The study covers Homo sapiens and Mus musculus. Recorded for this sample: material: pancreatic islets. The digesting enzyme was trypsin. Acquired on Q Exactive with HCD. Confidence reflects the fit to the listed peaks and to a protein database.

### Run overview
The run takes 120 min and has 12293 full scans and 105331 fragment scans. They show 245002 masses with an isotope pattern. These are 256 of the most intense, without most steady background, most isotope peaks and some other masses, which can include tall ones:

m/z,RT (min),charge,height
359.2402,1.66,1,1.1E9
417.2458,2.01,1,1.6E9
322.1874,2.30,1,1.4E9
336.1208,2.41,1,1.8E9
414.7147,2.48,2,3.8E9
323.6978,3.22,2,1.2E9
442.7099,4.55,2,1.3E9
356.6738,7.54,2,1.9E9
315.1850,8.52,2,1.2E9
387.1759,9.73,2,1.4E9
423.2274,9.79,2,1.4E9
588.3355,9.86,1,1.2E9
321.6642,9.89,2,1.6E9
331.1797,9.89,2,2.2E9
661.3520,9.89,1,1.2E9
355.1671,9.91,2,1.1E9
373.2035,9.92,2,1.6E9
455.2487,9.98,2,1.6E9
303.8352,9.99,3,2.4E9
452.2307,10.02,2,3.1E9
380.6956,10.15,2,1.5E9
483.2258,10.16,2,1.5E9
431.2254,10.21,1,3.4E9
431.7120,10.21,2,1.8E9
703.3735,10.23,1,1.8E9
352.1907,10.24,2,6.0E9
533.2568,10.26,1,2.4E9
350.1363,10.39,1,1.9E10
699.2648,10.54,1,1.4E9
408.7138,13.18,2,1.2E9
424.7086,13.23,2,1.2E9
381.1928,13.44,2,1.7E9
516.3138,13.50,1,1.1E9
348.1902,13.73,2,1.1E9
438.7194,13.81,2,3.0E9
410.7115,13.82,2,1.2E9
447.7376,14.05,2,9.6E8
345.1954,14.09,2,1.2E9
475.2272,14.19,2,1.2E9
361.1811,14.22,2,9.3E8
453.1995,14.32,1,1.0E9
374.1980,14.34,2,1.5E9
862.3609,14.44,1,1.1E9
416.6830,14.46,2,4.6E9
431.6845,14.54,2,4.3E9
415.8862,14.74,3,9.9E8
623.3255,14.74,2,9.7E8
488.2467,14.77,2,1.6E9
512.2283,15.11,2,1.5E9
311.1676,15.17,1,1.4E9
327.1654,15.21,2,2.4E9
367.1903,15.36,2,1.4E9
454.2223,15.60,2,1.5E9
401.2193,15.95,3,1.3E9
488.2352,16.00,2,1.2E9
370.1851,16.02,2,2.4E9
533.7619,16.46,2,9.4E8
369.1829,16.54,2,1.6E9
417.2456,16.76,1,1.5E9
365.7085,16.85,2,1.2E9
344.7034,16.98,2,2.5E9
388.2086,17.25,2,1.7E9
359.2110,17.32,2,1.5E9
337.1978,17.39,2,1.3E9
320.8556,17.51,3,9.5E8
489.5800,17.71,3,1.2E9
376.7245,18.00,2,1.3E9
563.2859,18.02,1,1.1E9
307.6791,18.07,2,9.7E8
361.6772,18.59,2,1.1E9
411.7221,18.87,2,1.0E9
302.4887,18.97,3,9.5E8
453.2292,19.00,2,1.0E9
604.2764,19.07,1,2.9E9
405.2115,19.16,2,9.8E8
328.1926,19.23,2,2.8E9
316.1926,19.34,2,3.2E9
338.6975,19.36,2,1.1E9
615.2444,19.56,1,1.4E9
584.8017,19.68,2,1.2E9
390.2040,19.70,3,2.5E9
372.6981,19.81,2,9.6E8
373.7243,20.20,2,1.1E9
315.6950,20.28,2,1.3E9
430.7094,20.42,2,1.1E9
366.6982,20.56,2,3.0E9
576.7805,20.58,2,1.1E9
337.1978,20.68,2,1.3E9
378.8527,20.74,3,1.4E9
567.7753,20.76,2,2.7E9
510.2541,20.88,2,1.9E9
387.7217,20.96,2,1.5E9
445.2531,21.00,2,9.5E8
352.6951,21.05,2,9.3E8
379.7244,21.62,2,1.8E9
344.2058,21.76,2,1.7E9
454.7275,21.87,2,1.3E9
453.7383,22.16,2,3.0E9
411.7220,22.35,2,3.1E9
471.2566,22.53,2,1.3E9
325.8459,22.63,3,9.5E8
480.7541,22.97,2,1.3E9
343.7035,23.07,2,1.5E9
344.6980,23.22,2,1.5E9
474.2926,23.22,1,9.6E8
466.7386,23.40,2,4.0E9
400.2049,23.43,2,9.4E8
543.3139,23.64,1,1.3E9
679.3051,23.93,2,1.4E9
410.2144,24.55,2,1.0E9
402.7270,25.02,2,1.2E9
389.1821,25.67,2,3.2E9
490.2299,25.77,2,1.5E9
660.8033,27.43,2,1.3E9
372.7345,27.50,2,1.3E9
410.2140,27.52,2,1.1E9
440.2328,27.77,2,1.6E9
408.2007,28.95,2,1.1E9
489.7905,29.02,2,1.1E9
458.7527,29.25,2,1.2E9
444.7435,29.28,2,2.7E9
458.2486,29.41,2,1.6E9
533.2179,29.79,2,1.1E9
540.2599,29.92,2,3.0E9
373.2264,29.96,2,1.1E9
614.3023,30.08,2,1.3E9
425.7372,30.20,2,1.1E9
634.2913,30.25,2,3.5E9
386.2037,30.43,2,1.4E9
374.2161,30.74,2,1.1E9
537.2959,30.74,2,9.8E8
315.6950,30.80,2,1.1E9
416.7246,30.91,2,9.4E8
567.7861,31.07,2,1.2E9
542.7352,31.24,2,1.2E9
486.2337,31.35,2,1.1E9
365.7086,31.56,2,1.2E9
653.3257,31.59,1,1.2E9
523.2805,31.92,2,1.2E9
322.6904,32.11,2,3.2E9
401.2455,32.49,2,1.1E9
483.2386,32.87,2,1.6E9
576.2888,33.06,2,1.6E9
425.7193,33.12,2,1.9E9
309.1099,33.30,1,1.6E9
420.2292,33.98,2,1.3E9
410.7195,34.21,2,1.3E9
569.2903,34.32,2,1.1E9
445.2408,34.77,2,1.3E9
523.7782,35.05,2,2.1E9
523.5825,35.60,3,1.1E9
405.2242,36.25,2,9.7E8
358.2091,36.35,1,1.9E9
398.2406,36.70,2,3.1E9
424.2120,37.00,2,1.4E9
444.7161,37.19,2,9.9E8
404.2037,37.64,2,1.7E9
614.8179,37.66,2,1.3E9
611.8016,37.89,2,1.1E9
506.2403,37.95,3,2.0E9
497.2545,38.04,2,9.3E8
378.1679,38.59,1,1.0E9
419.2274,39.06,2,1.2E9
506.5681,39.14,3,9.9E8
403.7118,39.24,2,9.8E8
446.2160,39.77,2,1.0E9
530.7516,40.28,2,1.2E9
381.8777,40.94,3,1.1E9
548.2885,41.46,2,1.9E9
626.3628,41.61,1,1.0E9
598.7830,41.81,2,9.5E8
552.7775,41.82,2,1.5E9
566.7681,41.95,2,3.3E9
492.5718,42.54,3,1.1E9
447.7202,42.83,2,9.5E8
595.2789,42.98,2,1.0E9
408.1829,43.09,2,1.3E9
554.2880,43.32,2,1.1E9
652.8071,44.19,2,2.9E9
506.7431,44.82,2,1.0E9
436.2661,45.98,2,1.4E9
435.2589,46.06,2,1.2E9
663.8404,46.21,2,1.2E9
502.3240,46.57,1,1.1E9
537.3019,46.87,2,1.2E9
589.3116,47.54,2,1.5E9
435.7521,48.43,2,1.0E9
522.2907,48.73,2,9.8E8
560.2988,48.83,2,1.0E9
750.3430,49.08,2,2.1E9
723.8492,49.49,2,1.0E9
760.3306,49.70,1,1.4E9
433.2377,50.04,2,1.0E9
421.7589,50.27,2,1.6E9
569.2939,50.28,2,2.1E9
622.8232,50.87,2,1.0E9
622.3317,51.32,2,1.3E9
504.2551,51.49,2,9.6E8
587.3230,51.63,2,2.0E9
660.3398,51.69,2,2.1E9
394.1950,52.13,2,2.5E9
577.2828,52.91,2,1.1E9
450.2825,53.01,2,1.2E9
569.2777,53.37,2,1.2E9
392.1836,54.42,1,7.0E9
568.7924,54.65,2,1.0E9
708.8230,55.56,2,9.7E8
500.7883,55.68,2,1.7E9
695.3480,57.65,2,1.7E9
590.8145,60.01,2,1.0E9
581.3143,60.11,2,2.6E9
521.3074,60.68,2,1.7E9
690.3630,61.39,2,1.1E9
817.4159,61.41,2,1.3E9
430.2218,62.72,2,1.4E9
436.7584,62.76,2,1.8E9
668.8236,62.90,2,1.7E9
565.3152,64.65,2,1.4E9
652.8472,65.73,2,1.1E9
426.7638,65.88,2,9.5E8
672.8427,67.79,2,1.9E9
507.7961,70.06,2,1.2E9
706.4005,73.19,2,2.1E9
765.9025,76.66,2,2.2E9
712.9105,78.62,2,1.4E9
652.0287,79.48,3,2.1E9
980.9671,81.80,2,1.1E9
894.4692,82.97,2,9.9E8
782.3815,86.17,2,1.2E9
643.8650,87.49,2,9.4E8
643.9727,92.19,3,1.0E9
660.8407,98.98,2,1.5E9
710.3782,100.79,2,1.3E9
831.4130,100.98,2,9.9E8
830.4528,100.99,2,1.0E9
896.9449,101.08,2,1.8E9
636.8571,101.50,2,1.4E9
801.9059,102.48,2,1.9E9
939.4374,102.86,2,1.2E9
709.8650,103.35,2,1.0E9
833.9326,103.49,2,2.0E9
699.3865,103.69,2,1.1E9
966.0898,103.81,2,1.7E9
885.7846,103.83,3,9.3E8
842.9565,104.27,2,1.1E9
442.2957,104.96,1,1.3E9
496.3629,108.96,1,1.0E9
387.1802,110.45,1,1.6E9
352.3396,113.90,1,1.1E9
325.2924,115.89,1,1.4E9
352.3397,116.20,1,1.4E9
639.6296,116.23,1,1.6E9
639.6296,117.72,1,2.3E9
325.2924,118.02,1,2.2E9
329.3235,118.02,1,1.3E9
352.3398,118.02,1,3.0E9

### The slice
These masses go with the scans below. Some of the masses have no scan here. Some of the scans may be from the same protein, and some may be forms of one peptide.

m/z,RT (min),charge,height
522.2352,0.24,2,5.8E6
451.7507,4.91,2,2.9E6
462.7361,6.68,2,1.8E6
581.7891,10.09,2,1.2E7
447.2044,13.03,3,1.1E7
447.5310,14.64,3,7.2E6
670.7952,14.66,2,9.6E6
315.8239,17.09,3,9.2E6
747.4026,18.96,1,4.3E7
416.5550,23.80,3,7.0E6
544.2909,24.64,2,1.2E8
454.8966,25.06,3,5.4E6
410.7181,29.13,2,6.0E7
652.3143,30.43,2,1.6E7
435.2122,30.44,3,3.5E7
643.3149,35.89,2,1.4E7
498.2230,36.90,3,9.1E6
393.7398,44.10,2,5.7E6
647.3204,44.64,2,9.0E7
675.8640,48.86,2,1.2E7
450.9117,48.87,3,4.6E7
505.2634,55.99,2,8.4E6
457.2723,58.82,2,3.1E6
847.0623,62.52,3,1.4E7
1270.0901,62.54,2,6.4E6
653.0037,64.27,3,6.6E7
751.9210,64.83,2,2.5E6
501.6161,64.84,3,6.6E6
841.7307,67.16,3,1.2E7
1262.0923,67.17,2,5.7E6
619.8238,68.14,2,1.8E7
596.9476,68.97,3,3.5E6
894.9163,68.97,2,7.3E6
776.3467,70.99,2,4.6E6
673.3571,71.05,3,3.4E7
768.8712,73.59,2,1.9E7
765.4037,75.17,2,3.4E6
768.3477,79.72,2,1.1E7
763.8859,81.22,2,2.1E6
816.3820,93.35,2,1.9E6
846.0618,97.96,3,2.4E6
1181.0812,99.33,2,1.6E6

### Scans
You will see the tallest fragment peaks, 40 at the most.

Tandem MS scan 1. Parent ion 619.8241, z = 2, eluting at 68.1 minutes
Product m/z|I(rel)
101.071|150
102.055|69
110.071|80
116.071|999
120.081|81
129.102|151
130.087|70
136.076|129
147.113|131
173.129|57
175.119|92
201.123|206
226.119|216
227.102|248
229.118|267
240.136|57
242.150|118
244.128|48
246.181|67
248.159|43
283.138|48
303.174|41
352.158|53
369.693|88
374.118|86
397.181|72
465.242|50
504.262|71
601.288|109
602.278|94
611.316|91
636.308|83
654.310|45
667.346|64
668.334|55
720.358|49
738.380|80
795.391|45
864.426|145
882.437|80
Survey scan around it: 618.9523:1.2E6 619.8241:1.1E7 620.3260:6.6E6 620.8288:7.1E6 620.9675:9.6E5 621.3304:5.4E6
Candidate peptides: no confident match

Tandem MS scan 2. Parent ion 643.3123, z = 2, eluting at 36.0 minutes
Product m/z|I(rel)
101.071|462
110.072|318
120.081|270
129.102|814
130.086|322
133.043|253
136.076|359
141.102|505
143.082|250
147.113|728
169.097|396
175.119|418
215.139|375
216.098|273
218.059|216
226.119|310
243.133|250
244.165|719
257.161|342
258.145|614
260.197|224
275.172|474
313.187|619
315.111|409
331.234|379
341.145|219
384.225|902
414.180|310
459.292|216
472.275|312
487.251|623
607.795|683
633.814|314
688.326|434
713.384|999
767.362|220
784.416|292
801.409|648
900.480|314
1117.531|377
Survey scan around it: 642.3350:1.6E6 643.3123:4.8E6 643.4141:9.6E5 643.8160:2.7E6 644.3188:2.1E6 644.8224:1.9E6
Candidate peptides:
1) APGC[Carbamidomethyl]VLSNPDQK (prob. 0.99)
Marked peaks:
m/z 129.102: y1-H2O
m/z 147.113: y1
m/z 607.795: y11++
m/z 801.409: y7
m/z 487.251: y4
m/z 258.145: y2-NH3
m/z 141.102: a2
m/z 275.172: y2
m/z 101.071: imm. Q
m/z 688.326: y6
m/z 315.111: int(PGC[Carbamidomethyl])
m/z 169.097: b2
m/z 1117.531: y10
m/z 257.161: y2-H2O
m/z 130.086: y1-NH3
m/z 900.480: y8
m/z 226.119: b3
m/z 414.180: int(PGC[Carbamidomethyl]V)
m/z 133.043: imm. C(cam)
m/z 341.145: int(PDQ)

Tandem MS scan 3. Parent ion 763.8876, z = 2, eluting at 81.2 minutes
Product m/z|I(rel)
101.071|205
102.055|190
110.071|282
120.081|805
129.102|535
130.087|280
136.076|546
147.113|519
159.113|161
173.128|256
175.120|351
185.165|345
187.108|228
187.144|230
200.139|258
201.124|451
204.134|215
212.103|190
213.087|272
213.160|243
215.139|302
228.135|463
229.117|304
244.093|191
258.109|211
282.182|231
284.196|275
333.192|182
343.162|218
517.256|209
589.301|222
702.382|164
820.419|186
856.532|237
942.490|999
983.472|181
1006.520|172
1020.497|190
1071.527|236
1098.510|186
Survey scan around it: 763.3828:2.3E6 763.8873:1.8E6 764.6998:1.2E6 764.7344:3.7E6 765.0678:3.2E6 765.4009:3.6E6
Candidate peptides:
1) LSVQDYSTEGLWK selected as M+1 (prob. 0.90)
Marked peaks:
m/z 136.076: imm. Y
m/z 129.102: y1-H2O
m/z 147.113: y1
m/z 201.124: b2
m/z 130.087: y1-NH3
m/z 173.128: a2
m/z 282.182: b3-H2O
m/z 343.162: int(VQD)
m/z 101.071: imm. Q
m/z 102.055: imm. E
m/z 1098.510: y9
m/z 820.419: y7
m/z 333.192: y2

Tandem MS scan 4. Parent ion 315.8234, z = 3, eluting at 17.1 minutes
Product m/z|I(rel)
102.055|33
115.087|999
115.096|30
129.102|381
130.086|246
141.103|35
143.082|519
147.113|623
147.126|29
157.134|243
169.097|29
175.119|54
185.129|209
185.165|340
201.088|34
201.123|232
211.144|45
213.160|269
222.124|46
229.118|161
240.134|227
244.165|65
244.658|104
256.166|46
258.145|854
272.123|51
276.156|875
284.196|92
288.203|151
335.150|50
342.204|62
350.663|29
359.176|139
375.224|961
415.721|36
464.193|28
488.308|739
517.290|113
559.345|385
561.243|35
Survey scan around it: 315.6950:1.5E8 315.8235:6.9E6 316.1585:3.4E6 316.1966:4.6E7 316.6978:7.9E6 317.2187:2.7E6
Candidate peptides:
1) DIRPEC[Carbamidomethyl]R (prob. 0.90)
Marked peaks:
m/z 201.123: a2
m/z 229.118: b2
m/z 359.176: y5++
m/z 175.119: y1
m/z 272.123: y4-H2O++
m/z 335.150: y2
m/z 415.721: y6++
m/z 561.243: y4
m/z 102.055: imm. E
m/z 350.663: y5-NH3++
m/z 464.193: y3

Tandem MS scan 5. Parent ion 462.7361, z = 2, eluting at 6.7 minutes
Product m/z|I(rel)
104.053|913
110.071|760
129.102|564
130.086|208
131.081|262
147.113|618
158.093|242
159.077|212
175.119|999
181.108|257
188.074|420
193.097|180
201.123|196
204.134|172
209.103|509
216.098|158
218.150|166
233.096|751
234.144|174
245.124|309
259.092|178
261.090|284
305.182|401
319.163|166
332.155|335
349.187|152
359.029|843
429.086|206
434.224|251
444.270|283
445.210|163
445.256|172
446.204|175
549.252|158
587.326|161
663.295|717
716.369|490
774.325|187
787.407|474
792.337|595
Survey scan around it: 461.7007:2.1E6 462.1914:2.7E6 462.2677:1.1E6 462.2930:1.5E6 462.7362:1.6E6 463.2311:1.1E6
Candidate peptides:
1) HAEAQAAAR (prob. 0.99)
Marked peaks:
m/z 175.119: y1
m/z 110.071: imm. H
m/z 209.103: b2
m/z 716.369: y7
m/z 787.407: y8
m/z 181.108: a2
m/z 158.093: y1-NH3
m/z 587.326: y6

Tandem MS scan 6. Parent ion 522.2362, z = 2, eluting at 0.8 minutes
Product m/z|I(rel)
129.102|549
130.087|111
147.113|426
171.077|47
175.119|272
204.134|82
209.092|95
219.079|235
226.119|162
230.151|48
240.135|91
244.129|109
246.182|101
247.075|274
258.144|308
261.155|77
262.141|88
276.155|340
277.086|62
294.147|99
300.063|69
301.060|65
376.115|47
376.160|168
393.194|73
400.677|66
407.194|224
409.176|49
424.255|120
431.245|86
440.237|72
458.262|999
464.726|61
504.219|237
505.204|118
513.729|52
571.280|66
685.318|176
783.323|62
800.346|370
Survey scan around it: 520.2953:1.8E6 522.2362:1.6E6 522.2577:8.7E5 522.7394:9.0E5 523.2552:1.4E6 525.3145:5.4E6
Candidate peptides:
1) DKN[Deamidated]NMQHR (prob. 0.98)
Marked peaks:
m/z 800.346: y6
m/z 175.119: y1
m/z 685.318: y5
m/z 226.119: b2-H2O
m/z 244.129: b2
m/z 440.237: y3
m/z 400.677: y6++
m/z 571.280: y4
m/z 783.323: y6-NH3
m/z 464.726: y7++
m/z 513.729: p-NH3++

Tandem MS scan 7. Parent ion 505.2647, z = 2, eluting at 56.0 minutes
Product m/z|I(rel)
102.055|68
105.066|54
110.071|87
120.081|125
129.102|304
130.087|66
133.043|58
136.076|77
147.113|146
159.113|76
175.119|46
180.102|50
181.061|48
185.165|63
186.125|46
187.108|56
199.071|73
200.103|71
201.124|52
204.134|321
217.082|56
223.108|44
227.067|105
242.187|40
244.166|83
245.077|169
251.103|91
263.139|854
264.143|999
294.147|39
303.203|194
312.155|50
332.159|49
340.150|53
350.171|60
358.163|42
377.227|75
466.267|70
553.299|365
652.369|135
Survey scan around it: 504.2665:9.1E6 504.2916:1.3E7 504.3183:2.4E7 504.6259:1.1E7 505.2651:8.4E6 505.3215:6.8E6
Candidate peptides:
1) EDITLQYK (prob. 0.90)
Marked peaks:
m/z 129.102: y1-H2O
m/z 245.077: b2
m/z 147.113: y1
m/z 652.369: y5
m/z 227.067: b2-H2O
m/z 136.076: imm. Y
m/z 102.055: a1
m/z 130.087: y1-NH3
m/z 217.082: a2
m/z 340.150: b3-H2O
m/z 358.163: b3

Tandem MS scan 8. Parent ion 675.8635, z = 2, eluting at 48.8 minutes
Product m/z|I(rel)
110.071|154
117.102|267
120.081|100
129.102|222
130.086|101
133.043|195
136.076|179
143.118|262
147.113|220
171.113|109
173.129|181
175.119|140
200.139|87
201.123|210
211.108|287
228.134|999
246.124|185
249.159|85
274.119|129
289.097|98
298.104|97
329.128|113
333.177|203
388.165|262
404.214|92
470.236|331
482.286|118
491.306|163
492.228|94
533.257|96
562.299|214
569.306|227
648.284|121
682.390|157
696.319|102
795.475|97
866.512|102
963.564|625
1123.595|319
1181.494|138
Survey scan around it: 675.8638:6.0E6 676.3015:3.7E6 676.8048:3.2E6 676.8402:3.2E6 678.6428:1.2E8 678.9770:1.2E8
Candidate peptides:
1) VQC[Carbamidomethyl]PALIVHGEK (prob. 0.99)
Marked peaks:
m/z 228.134: b2
m/z 963.564: y9
m/z 470.236: y4
m/z 1123.595: y10
m/z 211.108: b2-NH3
m/z 388.165: b3
m/z 569.306: y5
m/z 129.102: y1-H2O
m/z 147.113: y1
m/z 562.299: y10++
m/z 333.177: y3
m/z 133.043: imm. C(cam)
m/z 682.390: y6
m/z 110.071: imm. H
m/z 482.286: y9++
m/z 329.128: int(C[Carbamidomethyl]PA)
m/z 866.512: y8
m/z 130.086: y1-NH3
m/z 289.097: int(QC[Carbamidomethyl])
m/z 795.475: y7
m/z 200.139: a2

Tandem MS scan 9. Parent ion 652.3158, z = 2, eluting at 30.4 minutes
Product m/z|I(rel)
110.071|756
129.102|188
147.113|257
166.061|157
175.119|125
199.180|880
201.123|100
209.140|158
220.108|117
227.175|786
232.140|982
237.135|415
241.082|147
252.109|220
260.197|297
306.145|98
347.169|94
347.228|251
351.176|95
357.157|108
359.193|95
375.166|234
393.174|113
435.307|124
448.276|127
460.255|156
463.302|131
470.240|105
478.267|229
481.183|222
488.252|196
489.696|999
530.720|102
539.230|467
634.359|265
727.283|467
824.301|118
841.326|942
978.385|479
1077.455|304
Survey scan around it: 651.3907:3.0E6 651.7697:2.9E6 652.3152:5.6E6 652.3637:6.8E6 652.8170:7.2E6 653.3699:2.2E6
Candidate peptides:
1) LIVHNGYC[Carbamidomethyl]DGR (prob. 0.99)
Marked peaks:
m/z 489.696: y8++
m/z 232.140: y2
m/z 841.326: y7
m/z 199.180: a2
m/z 227.175: b2
m/z 110.071: imm. H
m/z 978.385: y8
m/z 727.283: y6
m/z 539.230: y9++
m/z 237.135: int(VH)
m/z 1077.455: y9
m/z 481.183: y8-NH3++
m/z 252.109: int(HN)
m/z 209.140: int(VH-CO)
m/z 463.302: b4
m/z 175.119: y1
m/z 435.307: a4
m/z 824.301: y7-NH3
m/z 530.720: y9-NH3++
m/z 351.176: int(VHN)
m/z 347.169: y3

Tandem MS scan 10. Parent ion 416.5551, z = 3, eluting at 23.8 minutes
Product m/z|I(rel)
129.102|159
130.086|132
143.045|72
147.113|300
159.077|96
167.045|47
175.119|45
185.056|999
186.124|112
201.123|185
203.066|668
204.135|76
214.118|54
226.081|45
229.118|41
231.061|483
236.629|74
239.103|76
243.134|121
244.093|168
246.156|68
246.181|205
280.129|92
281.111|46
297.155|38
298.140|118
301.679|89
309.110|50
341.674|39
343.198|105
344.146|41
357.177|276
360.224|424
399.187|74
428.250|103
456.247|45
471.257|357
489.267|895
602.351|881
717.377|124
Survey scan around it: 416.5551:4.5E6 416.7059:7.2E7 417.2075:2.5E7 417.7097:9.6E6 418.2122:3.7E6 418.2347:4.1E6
Candidate peptides:
1) QTHVAPAAPEAR (prob. 0.30)
2) KGGPSLC[Carbamidomethyl]SSQVK (prob. 0.15)
Different peptides fit this precursor.
Marked peaks, taking the likeliest candidate:
m/z 236.629: y4++
m/z 246.156: y2
m/z 175.119: y1

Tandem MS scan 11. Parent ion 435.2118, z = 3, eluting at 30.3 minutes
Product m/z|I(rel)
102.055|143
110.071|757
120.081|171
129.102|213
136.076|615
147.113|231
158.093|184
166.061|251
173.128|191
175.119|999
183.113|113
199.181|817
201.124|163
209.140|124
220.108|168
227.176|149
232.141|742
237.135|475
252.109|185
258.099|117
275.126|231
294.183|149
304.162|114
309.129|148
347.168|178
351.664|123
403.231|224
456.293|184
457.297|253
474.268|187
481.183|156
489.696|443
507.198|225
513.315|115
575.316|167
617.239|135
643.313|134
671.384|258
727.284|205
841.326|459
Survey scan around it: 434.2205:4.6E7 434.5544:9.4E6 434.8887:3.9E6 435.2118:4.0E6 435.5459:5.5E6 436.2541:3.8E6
Same neutral mass as scan 9, at another charge and at about the same time. Recurring here: scan 9's b2, y1, y2, y3, y6, y7 and y8++.
Candidate peptides:
1) LIVHNGYC[Carbamidomethyl]DGR (prob. 0.99)
Marked peaks:
m/z 175.119: y1
m/z 199.181: a2
m/z 110.071: imm. H
m/z 232.141: y2
m/z 136.076: imm. Y
m/z 237.135: int(VH)
m/z 841.326: y7
m/z 489.696: y8++
m/z 507.198: y4
m/z 727.284: y6
m/z 252.109: int(HN)
m/z 158.093: y1-NH3
m/z 347.168: y3
m/z 481.183: y8-NH3++
m/z 227.176: b2
m/z 309.129: int(HNG)
m/z 209.140: int(VH-CO)

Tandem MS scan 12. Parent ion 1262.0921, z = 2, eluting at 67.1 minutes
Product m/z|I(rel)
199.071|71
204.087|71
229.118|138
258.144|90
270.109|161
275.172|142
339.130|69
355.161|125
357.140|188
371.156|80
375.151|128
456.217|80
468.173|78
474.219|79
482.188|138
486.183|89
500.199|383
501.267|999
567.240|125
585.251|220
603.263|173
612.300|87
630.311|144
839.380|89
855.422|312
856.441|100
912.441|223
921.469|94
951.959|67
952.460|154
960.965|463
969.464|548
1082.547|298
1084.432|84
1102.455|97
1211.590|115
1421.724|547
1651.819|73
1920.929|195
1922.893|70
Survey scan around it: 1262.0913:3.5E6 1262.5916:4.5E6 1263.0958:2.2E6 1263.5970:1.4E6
Candidate peptides:
1) VETGSEPGDTEPLELGGPGAEPEQK (prob. 0.99)
Marked peaks:
m/z 501.267: y4
m/z 969.464: y10
m/z 1421.724: y14
m/z 960.965: y19++
m/z 500.199: int(PGDTE)
m/z 855.422: y8
m/z 1082.547: y11
m/z 912.441: y9
m/z 585.251: b6-H2O
m/z 1920.929: y19
m/z 603.263: b6
m/z 270.109: int(PGD)
m/z 630.311: y5
m/z 275.172: y2
m/z 229.118: b2
m/z 375.151: int(ETGS)
m/z 355.161: int(PEQ)
m/z 1211.590: y12
m/z 1102.455: b11
m/z 258.144: y2-NH3
m/z 612.300: y5-H2O
m/z 371.156: int(GSEP)
m/z 474.219: b5
m/z 1651.819: y16
m/z 951.959: y19-H2O++

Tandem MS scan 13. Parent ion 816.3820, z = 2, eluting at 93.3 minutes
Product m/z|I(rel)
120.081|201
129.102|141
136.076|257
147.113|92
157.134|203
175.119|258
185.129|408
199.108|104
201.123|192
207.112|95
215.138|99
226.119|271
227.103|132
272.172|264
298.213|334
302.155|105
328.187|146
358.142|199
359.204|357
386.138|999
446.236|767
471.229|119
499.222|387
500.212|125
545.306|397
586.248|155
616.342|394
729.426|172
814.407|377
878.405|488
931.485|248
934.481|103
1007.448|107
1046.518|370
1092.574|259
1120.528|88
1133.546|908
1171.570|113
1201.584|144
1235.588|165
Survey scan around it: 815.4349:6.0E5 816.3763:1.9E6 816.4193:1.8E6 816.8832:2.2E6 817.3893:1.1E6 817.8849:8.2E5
Candidate peptides:
1) C[Pyro-carbamidomethyl]ELLSDDSLAVSSPR (prob. 0.70)
Marked peaks:
m/z 386.138: b3
m/z 1133.546: y11
m/z 446.236: y4
m/z 185.129: int(LA)
m/z 545.306: y5
m/z 616.342: y6
m/z 499.222: b4
m/z 1046.518: y10
m/z 359.204: y3
m/z 272.172: y2
m/z 175.119: y1
m/z 931.485: y9
m/z 157.134: int(LA-CO)
m/z 358.142: a3
m/z 201.123: int(LS)
m/z 729.426: y7
m/z 471.229: a4

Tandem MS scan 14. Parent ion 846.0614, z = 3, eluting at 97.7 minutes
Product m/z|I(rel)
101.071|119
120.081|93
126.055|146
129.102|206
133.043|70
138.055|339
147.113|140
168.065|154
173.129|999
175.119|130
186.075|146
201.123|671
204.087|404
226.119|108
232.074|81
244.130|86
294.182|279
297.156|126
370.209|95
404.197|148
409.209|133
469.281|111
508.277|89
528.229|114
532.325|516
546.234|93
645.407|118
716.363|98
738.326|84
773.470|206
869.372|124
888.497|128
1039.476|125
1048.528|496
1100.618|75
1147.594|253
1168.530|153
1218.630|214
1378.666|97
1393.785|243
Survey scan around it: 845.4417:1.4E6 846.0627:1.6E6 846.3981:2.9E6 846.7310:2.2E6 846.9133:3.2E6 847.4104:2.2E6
Candidate peptides:
1) TVLSANADHM[Oxidation]AQIEGLMDDVDFK (prob. 0.90)
Marked peaks:
m/z 173.129: a2
m/z 201.123: b2
m/z 294.182: y2
m/z 129.102: y1-H2O
m/z 1168.530: y10
m/z 147.113: y1
m/z 409.209: y3
m/z 1039.476: y9
m/z 869.372: y7
m/z 101.071: imm. Q
m/z 120.081: imm. F
m/z 508.277: y4
m/z 738.326: y6

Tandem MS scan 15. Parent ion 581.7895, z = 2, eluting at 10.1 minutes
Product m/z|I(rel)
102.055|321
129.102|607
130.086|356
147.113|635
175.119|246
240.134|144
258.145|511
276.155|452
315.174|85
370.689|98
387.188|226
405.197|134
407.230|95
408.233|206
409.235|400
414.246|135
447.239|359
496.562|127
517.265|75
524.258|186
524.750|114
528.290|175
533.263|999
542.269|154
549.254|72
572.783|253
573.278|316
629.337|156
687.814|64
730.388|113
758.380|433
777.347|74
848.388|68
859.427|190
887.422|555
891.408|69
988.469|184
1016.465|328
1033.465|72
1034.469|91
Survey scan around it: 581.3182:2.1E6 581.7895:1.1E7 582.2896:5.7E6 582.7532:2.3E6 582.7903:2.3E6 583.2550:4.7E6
Candidate peptides:
1) RSAVNTEEEK (prob. 0.99)
Marked peaks:
m/z 147.113: y1
m/z 129.102: y1-H2O
m/z 887.422: b8
m/z 258.145: y2-H2O
m/z 276.155: y2
m/z 758.380: b7
m/z 130.086: y1-NH3
m/z 1016.465: b9
m/z 102.055: imm. E
m/z 573.278: p-NH3++
m/z 572.783: p-H2O++
m/z 387.188: y3-H2O
m/z 859.427: a8
m/z 988.469: a9
m/z 528.290: b5
m/z 629.337: b6
m/z 414.246: b4
m/z 405.197: y3
m/z 730.388: a7
m/z 370.689: b7-H2O++
m/z 315.174: b3

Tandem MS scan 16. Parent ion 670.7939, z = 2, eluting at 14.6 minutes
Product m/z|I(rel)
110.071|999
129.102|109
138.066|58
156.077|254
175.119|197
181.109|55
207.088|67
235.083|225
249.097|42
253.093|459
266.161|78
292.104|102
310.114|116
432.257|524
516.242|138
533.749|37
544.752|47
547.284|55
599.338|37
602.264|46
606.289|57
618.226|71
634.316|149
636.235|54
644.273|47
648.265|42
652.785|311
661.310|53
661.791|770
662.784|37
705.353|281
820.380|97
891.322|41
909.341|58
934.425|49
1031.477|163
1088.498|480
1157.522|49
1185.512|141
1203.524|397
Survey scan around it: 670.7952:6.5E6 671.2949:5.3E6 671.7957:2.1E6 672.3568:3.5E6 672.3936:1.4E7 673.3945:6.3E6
Candidate peptides:
1) HN[Deamidated]GPNDASDGTVR (prob. 0.99)
Marked peaks:
m/z 110.071: imm. H
m/z 661.791: p-H2O++
m/z 432.257: y4
m/z 1088.498: y11
m/z 253.093: b2
m/z 1203.524: y12
m/z 705.353: y7
m/z 235.083: b2-H2O
m/z 175.119: y1
m/z 1031.477: y10
m/z 634.316: y6
m/z 1185.512: y12-H2O
m/z 516.242: y10++
m/z 310.114: b3
m/z 292.104: b3-H2O
m/z 820.380: y8
m/z 618.226: b6-H2O
m/z 909.341: b9
m/z 547.284: y5
m/z 636.235: b6
m/z 934.425: y9
m/z 544.752: y11++
m/z 602.264: y12++
m/z 891.322: b9-H2O

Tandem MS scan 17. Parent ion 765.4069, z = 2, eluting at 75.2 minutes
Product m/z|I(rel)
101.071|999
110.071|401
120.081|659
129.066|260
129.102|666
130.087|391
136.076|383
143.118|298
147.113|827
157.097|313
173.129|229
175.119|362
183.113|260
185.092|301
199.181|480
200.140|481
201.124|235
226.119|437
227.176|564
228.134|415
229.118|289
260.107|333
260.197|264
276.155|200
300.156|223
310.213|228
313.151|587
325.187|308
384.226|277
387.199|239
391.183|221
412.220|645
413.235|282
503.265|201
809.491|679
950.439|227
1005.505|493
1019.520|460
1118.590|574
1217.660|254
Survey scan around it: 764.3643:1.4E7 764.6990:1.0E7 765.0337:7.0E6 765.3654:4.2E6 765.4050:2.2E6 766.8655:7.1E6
Candidate peptides:
1) SPQVVC[Carbamidomethyl]EAASAGLLK (prob. 0.90)
Marked peaks:
m/z 101.071: imm. Q
m/z 147.113: y1
m/z 129.102: y1-H2O
m/z 412.220: b4
m/z 313.151: b3
m/z 1118.590: y11
m/z 1019.520: y10
m/z 130.087: y1-NH3
m/z 157.097: a2
m/z 325.187: int(PQV)
m/z 185.092: b2
m/z 384.226: a4
m/z 260.197: y2
m/z 1217.660: y12

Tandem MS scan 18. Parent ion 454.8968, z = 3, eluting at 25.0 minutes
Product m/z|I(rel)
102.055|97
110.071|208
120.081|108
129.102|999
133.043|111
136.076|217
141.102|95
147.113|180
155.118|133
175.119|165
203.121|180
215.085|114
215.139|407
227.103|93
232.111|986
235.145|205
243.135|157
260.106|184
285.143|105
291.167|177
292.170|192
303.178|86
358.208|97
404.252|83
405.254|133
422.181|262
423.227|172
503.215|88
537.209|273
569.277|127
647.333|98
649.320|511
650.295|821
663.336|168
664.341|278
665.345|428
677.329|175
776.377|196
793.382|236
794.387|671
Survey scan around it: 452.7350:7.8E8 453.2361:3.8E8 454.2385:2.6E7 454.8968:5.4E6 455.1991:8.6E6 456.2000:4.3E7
Candidate peptides:
1) HVEESVLHEQR (prob. 0.90)
Marked peaks:
m/z 665.345: y5-NH3
m/z 664.341: y5-H2O
m/z 110.071: imm. H
m/z 175.119: y1
m/z 569.277: y4
m/z 285.143: y4++
m/z 102.055: imm. E
m/z 303.178: y2

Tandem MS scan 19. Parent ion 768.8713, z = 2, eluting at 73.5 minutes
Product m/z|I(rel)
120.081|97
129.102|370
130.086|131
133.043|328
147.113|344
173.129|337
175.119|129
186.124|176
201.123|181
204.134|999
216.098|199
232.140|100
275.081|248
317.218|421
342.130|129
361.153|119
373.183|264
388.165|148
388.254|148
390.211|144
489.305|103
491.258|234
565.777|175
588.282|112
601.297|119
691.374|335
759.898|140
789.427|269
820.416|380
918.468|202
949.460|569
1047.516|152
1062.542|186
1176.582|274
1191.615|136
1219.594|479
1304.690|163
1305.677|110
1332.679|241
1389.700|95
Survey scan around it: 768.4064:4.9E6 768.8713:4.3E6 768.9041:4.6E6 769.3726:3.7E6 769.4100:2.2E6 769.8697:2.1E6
Candidate peptides:
1) SLC[Carbamidomethyl]NLEESITSAGR (prob. 0.99)
Marked peaks:
m/z 949.460: y9
m/z 820.416: y8
m/z 173.129: a2
m/z 691.374: y7
m/z 133.043: imm. C(cam)
m/z 1176.582: y11
m/z 373.183: y4-NH3
m/z 491.258: y5
m/z 216.098: int(SAG)
m/z 1062.542: y10
m/z 201.123: b2
m/z 388.165: int(LC[Carbamidomethyl]N)
m/z 390.211: y4
m/z 175.119: y1
m/z 361.153: b3
m/z 588.282: b5
m/z 232.140: y2
Likely interfering peptide: RTDIFGVEETAIGK, charge 2, m/z 768.41; its peaks: y1 147.113, y2 204.134, y3 317.218, y4 388.254, y5 489.305, b7 789.427, b8 918.468, b9 1047.516, b11 1219.594, b12 1332.679, b13 1389.700

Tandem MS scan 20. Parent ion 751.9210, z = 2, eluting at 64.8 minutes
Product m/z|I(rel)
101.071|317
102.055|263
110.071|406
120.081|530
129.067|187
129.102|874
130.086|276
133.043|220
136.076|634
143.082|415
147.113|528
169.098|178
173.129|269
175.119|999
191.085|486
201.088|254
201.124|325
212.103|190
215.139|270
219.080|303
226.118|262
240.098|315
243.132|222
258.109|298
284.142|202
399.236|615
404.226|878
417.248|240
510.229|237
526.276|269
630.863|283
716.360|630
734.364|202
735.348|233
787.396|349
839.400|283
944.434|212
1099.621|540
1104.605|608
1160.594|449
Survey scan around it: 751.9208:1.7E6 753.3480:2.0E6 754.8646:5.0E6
Candidate peptides:
1) LERPVIYIDQTR (prob. 0.90)
Marked peaks:
m/z 175.119: y1
m/z 404.226: y3
m/z 136.076: imm. Y
m/z 399.236: b3
m/z 1104.605: y9
m/z 1099.621: b9
m/z 101.071: imm. Q
m/z 630.863: y10++
m/z 215.139: a2
m/z 102.055: imm. E
m/z 243.132: b2

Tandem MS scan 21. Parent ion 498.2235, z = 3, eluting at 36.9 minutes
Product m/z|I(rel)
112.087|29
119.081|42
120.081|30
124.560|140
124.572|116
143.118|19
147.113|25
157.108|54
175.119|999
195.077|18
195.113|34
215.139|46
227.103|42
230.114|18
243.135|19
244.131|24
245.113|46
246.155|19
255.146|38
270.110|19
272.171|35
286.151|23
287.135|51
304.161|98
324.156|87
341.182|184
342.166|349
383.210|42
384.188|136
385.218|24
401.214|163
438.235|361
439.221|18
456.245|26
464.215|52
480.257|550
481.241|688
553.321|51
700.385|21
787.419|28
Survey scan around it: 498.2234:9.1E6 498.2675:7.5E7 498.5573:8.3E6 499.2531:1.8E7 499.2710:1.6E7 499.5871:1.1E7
Candidate peptides:
1) TQDNSC[Carbamidomethyl]SFGLHAR (prob. 0.99)
Marked peaks:
m/z 175.119: y1
m/z 157.108: y1-H2O
m/z 553.321: y5
m/z 383.210: y3
m/z 120.081: imm. F
m/z 112.087: imm. R-NH3
m/z 787.419: y7
m/z 700.385: y6
m/z 246.155: y2
m/z 230.114: b2

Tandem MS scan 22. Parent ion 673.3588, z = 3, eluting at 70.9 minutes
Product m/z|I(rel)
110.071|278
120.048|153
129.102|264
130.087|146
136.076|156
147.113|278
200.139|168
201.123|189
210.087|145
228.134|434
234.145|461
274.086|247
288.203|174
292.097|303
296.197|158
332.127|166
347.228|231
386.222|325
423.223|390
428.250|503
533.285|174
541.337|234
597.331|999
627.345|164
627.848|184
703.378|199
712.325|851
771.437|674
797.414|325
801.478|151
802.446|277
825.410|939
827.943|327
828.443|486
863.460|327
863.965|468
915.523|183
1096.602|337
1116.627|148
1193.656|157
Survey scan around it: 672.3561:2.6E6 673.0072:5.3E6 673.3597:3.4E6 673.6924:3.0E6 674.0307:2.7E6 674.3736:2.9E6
Candidate peptides:
1) RAPEEELPPLDPEEIRK (prob. 0.90)
Marked peaks:
m/z 597.331: y10++
m/z 825.410: b7
m/z 712.325: b6
m/z 771.437: y6
m/z 423.223: int(PPLD)
m/z 1096.602: y9
m/z 386.222: y6++
m/z 797.414: a7
m/z 147.113: y1
m/z 129.102: y1-H2O
m/z 200.139: y3-NH3++
m/z 1193.656: y10
m/z 130.087: y1-NH3

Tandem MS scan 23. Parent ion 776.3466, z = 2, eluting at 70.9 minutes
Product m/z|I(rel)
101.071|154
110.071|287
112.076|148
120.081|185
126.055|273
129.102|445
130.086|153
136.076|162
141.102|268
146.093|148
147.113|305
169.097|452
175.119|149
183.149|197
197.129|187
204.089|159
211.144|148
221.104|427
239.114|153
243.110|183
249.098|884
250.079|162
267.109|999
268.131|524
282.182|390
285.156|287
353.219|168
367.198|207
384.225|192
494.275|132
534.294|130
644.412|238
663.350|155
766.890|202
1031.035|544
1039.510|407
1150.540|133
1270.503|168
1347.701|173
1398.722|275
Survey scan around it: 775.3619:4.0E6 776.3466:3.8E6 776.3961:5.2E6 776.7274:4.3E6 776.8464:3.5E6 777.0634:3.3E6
Candidate peptides:
1) APLAEEWDNM[Oxidation]TMK (prob. 0.65)
2) APLAEEWDNMTM[Oxidation]K (prob. 0.25)
Too few site-determining ions to place the modification firmly.
Marked peaks, taking the likeliest candidate:
m/z 169.097: b2
m/z 129.102: y1-H2O
m/z 282.182: b3
m/z 147.113: y1
m/z 141.102: a2
m/z 1270.503: y10
m/z 353.219: b4
m/z 130.086: y1-NH3

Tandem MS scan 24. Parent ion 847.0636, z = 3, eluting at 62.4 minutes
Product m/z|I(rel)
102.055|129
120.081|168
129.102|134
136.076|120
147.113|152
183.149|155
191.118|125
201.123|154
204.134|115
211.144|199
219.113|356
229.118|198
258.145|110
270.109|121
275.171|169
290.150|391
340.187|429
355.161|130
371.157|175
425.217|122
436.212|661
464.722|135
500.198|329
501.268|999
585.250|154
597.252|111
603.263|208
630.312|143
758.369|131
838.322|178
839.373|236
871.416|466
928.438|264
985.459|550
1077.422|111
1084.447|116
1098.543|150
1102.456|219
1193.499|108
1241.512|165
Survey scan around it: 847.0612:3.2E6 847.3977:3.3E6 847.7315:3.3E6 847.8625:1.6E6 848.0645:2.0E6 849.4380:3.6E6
Compared with scan 12, this peptide measures about 16.00 Da heavier. Recurring here: that scan's b2, b6, b11, y2, y4 and y5. Moved by the same mass: scan 12's y8 to 871.416, y9 to 928.438, y10 to 985.459, y11 to 1098.543.
Candidate peptides:
1) VETGSEPGDTEPLELGGP[Oxidation]GAEPEQK (prob. 0.90)
Marked peaks:
m/z 501.268: y4
m/z 436.212: y8++
m/z 985.459: y10
m/z 871.416: y8
m/z 340.187: int(EPL)
m/z 500.198: int(PGDTE)
m/z 928.438: y9
m/z 1102.456: b11
m/z 603.263: b6
m/z 211.144: int(PL)
m/z 229.118: b2
m/z 371.157: int(GSEP)
m/z 275.171: y2
m/z 183.149: int(PL-CO)
m/z 201.123: a2
m/z 585.250: b6-H2O
m/z 147.113: y1
m/z 1098.543: y11
m/z 630.312: y5
m/z 464.722: y9++
m/z 129.102: y1-H2O
m/z 758.369: y7
m/z 355.161: int(PEQ)
m/z 102.055: imm. E
m/z 270.109: int(PGD)
m/z 1084.447: b11-H2O
m/z 597.252: int(PGDTEP)
m/z 258.145: y2-NH3

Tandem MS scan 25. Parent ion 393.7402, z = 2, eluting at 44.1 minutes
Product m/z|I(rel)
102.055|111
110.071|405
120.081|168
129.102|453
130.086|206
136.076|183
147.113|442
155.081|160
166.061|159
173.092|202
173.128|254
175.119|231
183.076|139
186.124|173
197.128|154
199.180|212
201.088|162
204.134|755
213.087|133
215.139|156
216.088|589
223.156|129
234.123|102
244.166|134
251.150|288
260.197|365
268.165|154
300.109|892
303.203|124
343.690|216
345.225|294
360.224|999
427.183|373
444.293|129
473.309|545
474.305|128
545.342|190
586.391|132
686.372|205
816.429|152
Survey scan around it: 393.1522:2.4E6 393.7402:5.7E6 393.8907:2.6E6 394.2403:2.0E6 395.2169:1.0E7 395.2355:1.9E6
Candidate peptides:
1) EAIIGVGK (prob. 0.99)
Marked peaks:
m/z 360.224: y4
m/z 204.134: y2
m/z 473.309: y5
m/z 129.102: y1-H2O
m/z 147.113: y1
m/z 130.086: y1-NH3
m/z 173.092: a2
m/z 186.124: y2-H2O
m/z 201.088: b2
m/z 183.076: b2-H2O
m/z 586.391: y6
m/z 303.203: y3
m/z 102.055: a1

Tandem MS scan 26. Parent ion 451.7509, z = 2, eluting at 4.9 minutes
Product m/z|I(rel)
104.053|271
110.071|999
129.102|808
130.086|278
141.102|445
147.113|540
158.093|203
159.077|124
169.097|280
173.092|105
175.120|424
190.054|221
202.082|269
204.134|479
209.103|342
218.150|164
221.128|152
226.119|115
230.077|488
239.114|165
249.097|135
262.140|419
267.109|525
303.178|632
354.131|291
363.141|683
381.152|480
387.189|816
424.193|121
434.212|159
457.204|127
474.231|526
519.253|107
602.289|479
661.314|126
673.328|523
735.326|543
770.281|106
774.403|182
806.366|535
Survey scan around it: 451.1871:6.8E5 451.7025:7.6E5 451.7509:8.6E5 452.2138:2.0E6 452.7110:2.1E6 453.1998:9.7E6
Candidate peptides:
1) KLEQEQK (prob. 0.90)
Marked peaks:
m/z 387.189: y3-NH3
m/z 129.102: y1-H2O
m/z 147.113: y1
m/z 130.086: y1-NH3
m/z 774.403: y6
m/z 661.314: y5

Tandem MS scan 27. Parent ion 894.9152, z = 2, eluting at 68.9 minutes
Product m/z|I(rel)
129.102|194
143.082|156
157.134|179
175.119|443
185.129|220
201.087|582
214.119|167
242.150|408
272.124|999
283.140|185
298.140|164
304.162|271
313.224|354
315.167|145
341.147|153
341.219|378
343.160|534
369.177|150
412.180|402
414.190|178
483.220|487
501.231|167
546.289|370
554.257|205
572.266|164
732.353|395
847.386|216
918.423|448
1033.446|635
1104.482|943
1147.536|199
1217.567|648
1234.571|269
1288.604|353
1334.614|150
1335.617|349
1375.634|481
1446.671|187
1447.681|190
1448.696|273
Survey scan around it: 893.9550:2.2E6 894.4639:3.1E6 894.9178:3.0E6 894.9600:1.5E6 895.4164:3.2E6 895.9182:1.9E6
Candidate peptides:
1) AEAAASALADADADLEER (prob. 0.99)
Marked peaks:
m/z 272.124: b3
m/z 1104.482: y10
m/z 1217.567: y11
m/z 1033.446: y9
m/z 201.087: b2
m/z 343.160: b4
m/z 483.220: b6-H2O
m/z 1375.634: y13
m/z 918.423: y8
m/z 175.119: y1
m/z 732.353: y6
m/z 546.289: y4
m/z 1288.604: y12
m/z 1448.696: y14 M+2
m/z 304.162: y2
m/z 185.129: int(AL)
m/z 847.386: y7
m/z 554.257: b7-H2O
m/z 1447.681: y14 M+1
m/z 1446.671: y14
m/z 157.134: int(AL-CO)
m/z 501.231: b6
m/z 214.119: int(AAA)
m/z 572.266: b7
m/z 143.082: int(AA)
m/z 315.167: a4

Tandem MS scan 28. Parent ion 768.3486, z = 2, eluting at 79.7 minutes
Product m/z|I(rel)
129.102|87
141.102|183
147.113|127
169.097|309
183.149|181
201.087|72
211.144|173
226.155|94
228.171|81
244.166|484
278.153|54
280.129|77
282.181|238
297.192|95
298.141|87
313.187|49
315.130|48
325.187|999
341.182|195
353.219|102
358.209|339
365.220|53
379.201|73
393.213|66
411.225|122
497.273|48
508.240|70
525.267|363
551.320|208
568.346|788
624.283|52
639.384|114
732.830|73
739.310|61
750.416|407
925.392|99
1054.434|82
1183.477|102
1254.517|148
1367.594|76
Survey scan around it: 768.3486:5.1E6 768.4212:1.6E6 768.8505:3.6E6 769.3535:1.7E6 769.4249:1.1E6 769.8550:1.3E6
Candidate peptides:
1) APLAEEWDNMTMK (prob. 0.99)
Marked peaks:
m/z 169.097: b2
m/z 282.181: b3
m/z 141.102: a2
m/z 1254.517: y10
m/z 147.113: y1
m/z 411.225: int(PLAE)
m/z 353.219: b4
m/z 1183.477: y9
m/z 925.392: y7
m/z 129.102: y1-H2O
m/z 1054.434: y8
m/z 1367.594: y11
m/z 379.201: y3
m/z 732.830: y12++
m/z 739.310: y6
m/z 278.153: y2
m/z 624.283: y5

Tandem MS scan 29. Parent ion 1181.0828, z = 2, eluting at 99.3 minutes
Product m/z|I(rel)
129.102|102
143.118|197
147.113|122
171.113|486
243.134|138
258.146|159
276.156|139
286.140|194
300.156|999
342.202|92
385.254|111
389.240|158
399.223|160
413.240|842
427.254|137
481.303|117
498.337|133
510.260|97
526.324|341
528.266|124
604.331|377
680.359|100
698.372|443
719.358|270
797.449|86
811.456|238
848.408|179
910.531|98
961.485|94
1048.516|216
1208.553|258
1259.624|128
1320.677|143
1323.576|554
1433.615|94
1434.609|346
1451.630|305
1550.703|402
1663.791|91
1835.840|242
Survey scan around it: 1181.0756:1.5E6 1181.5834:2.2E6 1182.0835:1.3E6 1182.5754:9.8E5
Candidate peptides:
1) AVELLGDIVQN[Deamidated]C[Carbamidomethyl]SLEDSQIEK (prob. 0.99)
Marked peaks:
m/z 300.156: b3
m/z 413.240: b4
m/z 1323.576: y11
m/z 171.113: b2
m/z 698.372: b7
m/z 1550.703: y13
m/z 604.331: y5
m/z 1434.609: y12-NH3
m/z 526.324: b5
m/z 1451.630: y12
m/z 719.358: y6
m/z 1208.553: y10
m/z 1835.840: y16
m/z 811.456: b8
m/z 1048.516: y9
m/z 143.118: a2
m/z 286.140: int(LGD)
m/z 848.408: y7
m/z 399.223: int(LLGD)
m/z 258.146: y2-H2O
m/z 389.240: y3
m/z 276.156: y2
m/z 243.134: int(EL)
m/z 147.113: y1
m/z 129.102: y1-H2O
m/z 680.359: b7-H2O
m/z 910.531: b9
m/z 961.485: y8
m/z 1433.615: y12-H2O
m/z 342.202: int(VEL)
m/z 1663.791: y14

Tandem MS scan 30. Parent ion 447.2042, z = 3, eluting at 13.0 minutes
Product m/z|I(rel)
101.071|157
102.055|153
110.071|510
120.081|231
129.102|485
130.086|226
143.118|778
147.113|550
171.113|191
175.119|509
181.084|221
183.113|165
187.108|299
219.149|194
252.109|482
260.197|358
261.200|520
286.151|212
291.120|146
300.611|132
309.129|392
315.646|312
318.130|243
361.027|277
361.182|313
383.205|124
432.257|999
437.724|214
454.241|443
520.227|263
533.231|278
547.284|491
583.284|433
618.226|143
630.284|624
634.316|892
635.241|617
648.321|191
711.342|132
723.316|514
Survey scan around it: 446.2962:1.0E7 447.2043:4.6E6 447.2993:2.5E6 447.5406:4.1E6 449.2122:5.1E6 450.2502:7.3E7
Relative to scan 16, the neutral mass is about 0.98 Da lighter. The peaks in common include that scan's y1, y4, y5 and y6. Moved by the same mass: that scan's b2 to 252.109, b3 to 309.129.
Candidate peptides:
1) HNGPNDASDGTVR (prob. 0.99)
Marked peaks:
m/z 432.257: y4
m/z 634.316: y6
m/z 110.071: imm. H
m/z 175.119: y1
m/z 547.284: y5
m/z 252.109: b2
m/z 309.129: b3
m/z 520.227: b5
m/z 318.130: b6++
m/z 291.120: b3-H2O
m/z 618.226: b6-NH3

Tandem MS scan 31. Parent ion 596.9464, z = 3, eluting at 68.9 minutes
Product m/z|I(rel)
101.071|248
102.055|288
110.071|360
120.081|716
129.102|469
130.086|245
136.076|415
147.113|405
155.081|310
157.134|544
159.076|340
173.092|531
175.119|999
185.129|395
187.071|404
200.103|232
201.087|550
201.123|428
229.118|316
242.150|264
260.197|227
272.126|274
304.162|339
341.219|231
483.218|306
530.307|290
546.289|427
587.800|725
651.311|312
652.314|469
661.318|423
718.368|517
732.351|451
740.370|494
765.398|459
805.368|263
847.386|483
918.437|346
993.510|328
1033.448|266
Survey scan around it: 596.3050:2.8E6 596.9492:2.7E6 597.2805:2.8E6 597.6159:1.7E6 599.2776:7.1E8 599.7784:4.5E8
Same neutral mass as scan 27, at another charge and at about the same time. The peaks in common include that scan's b2, b3, y1, y2, y4, y6, y7 and y9.
Candidate peptides:
1) AEAAASALADADADLEER (prob. 0.99)
Marked peaks:
m/z 175.119: y1
m/z 201.087: b2
m/z 173.092: a2
m/z 847.386: y7
m/z 732.351: y6
m/z 546.289: y4
m/z 661.318: y5
m/z 304.162: y2
m/z 483.218: b6-H2O
m/z 102.055: imm. E
m/z 272.126: b3
m/z 1033.448: y9

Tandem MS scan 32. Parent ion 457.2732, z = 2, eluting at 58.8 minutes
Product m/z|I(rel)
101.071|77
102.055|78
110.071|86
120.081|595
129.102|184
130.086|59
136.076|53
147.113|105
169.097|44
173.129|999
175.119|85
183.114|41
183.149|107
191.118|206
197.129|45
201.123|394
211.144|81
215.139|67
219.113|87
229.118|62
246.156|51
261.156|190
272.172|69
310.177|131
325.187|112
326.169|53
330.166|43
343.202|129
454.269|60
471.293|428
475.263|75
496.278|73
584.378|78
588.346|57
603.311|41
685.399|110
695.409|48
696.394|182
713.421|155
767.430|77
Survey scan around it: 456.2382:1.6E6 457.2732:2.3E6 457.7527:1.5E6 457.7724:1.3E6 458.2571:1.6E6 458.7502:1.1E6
Candidate peptides:
1) TVELPLNK (prob. 0.99)
Marked peaks:
m/z 173.129: a2
m/z 471.293: y4
m/z 201.123: b2
m/z 261.156: y2
m/z 129.102: y1-H2O
m/z 696.394: y6-NH3
m/z 713.421: y6
m/z 325.187: int(PLN)
m/z 183.149: int(LP-CO)
m/z 147.113: y1
m/z 211.144: int(LP)
m/z 584.378: y5
m/z 102.055: imm. E
m/z 767.430: b7
m/z 229.118: int(VE)
m/z 454.269: y4-NH3
m/z 130.086: y1-NH3
m/z 695.409: y6-H2O
m/z 330.166: b3
m/z 183.114: b2-H2O

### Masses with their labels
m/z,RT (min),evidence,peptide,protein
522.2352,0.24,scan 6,DKN[Deamidated]NMQHR,HNRNPH3
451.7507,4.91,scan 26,KLEQEQK,MRTFB
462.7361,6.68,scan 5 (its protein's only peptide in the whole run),HAEAQAAAR,SELENON (rests on one peptide)
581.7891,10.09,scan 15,RSAVNTEEEK,MAN2A1
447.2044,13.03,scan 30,HNGPNDASDGTVR,HNRNPH3
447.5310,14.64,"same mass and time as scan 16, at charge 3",HN[Deamidated]GPNDASDGTVR,HNRNPH3
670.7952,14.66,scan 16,HN[Deamidated]GPNDASDGTVR,HNRNPH3
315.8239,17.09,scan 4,DIRPEC[Carbamidomethyl]R,NFIC
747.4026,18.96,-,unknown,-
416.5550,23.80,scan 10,QTHVAPAAPEAR (only a guess),"NR0B1, if the peptide is right"
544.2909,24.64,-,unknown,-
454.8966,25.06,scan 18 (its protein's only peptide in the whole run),HVEESVLHEQR,ATP10B (rests on one peptide)
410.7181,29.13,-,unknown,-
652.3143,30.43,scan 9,LIVHNGYC[Carbamidomethyl]DGR,RBP4
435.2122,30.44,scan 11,LIVHNGYC[Carbamidomethyl]DGR,RBP4
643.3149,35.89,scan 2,APGC[Carbamidomethyl]VLSNPDQK,NFIC
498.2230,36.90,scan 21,TQDNSC[Carbamidomethyl]SFGLHAR,ST14
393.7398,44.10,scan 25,EAIIGVGK,MRTFB
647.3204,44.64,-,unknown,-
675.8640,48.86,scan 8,VQC[Carbamidomethyl]PALIVHGEK,BPHL
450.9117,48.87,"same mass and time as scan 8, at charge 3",VQC[Carbamidomethyl]PALIVHGEK,BPHL
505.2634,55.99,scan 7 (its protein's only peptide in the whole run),EDITLQYK,Tgm4 (rests on one peptide)
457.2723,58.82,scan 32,TVELPLNK,UTP14A
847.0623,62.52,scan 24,VETGSEPGDTEPLELGGP[Oxidation]GAEPEQK,HYOU1
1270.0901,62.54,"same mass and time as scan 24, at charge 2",VETGSEPGDTEPLELGGP[Oxidation]GAEPEQK,HYOU1
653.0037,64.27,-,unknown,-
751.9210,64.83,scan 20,LERPVIYIDQTR,MAOB
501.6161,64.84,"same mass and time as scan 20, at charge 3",LERPVIYIDQTR,MAOB
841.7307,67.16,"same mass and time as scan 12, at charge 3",VETGSEPGDTEPLELGGPGAEPEQK,HYOU1
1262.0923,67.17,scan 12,VETGSEPGDTEPLELGGPGAEPEQK,HYOU1
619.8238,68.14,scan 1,unknown,-
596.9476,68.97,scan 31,AEAAASALADADADLEER,CHMP2A
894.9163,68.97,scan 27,AEAAASALADADADLEER,CHMP2A
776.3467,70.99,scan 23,APLAEEWDNM[Oxidation]TMK (site uncertain),MAOB
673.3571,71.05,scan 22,RAPEEELPPLDPEEIRK,RAVER1
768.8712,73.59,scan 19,SLC[Carbamidomethyl]NLEESITSAGR,FAM98B
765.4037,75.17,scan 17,SPQVVC[Carbamidomethyl]EAASAGLLK,NR0B1
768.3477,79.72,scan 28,APLAEEWDNMTMK,MAOB
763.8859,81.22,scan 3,LSVQDYSTEGLWK selected as M+1,-
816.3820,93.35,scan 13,C[Pyro-carbamidomethyl]ELLSDDSLAVSSPR (uncertain),"APEH, if the peptide is right"
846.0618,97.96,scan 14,TVLSANADHM[Oxidation]AQIEGLMDDVDFK,HYOU1
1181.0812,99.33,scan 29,AVELLGDIVQN[Deamidated]C[Carbamidomethyl]SLEDSQIEK,UQCRC1

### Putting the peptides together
- Scans 2 and 4: 2 peptides of Nuclear factor 1 C-type (NFIC, P08651). These scans cover residues 83-89 and 101-112 of its 508 residues.
- Scans 6, 16 and 30: 2 peptides of Heterogeneous nuclear ribonucleoprotein H3 (HNRNPH3, P31942). These scans cover residues 7-19 and 254-261 of its 346 residues.
- Scans 12, 14 and 24: 2 peptides of Hypoxia up-regulated protein 1 (HYOU1, Q9Y4L1). These scans cover residues 318-340 and 960-984 of its 999 residues.
- Scans 20, 23 and 28: 2 peptides of Amine oxidase [flavin-containing] B (MAOB, P27338). These scans cover residues 137-149 and 231-242 of its 520 residues.
- Scans 25 and 26: 2 peptides of Myocardin-related transcription factor B (MRTFB, Q9ULH7). These scans cover residues 157-164 and 576-582 of its 1088 residues.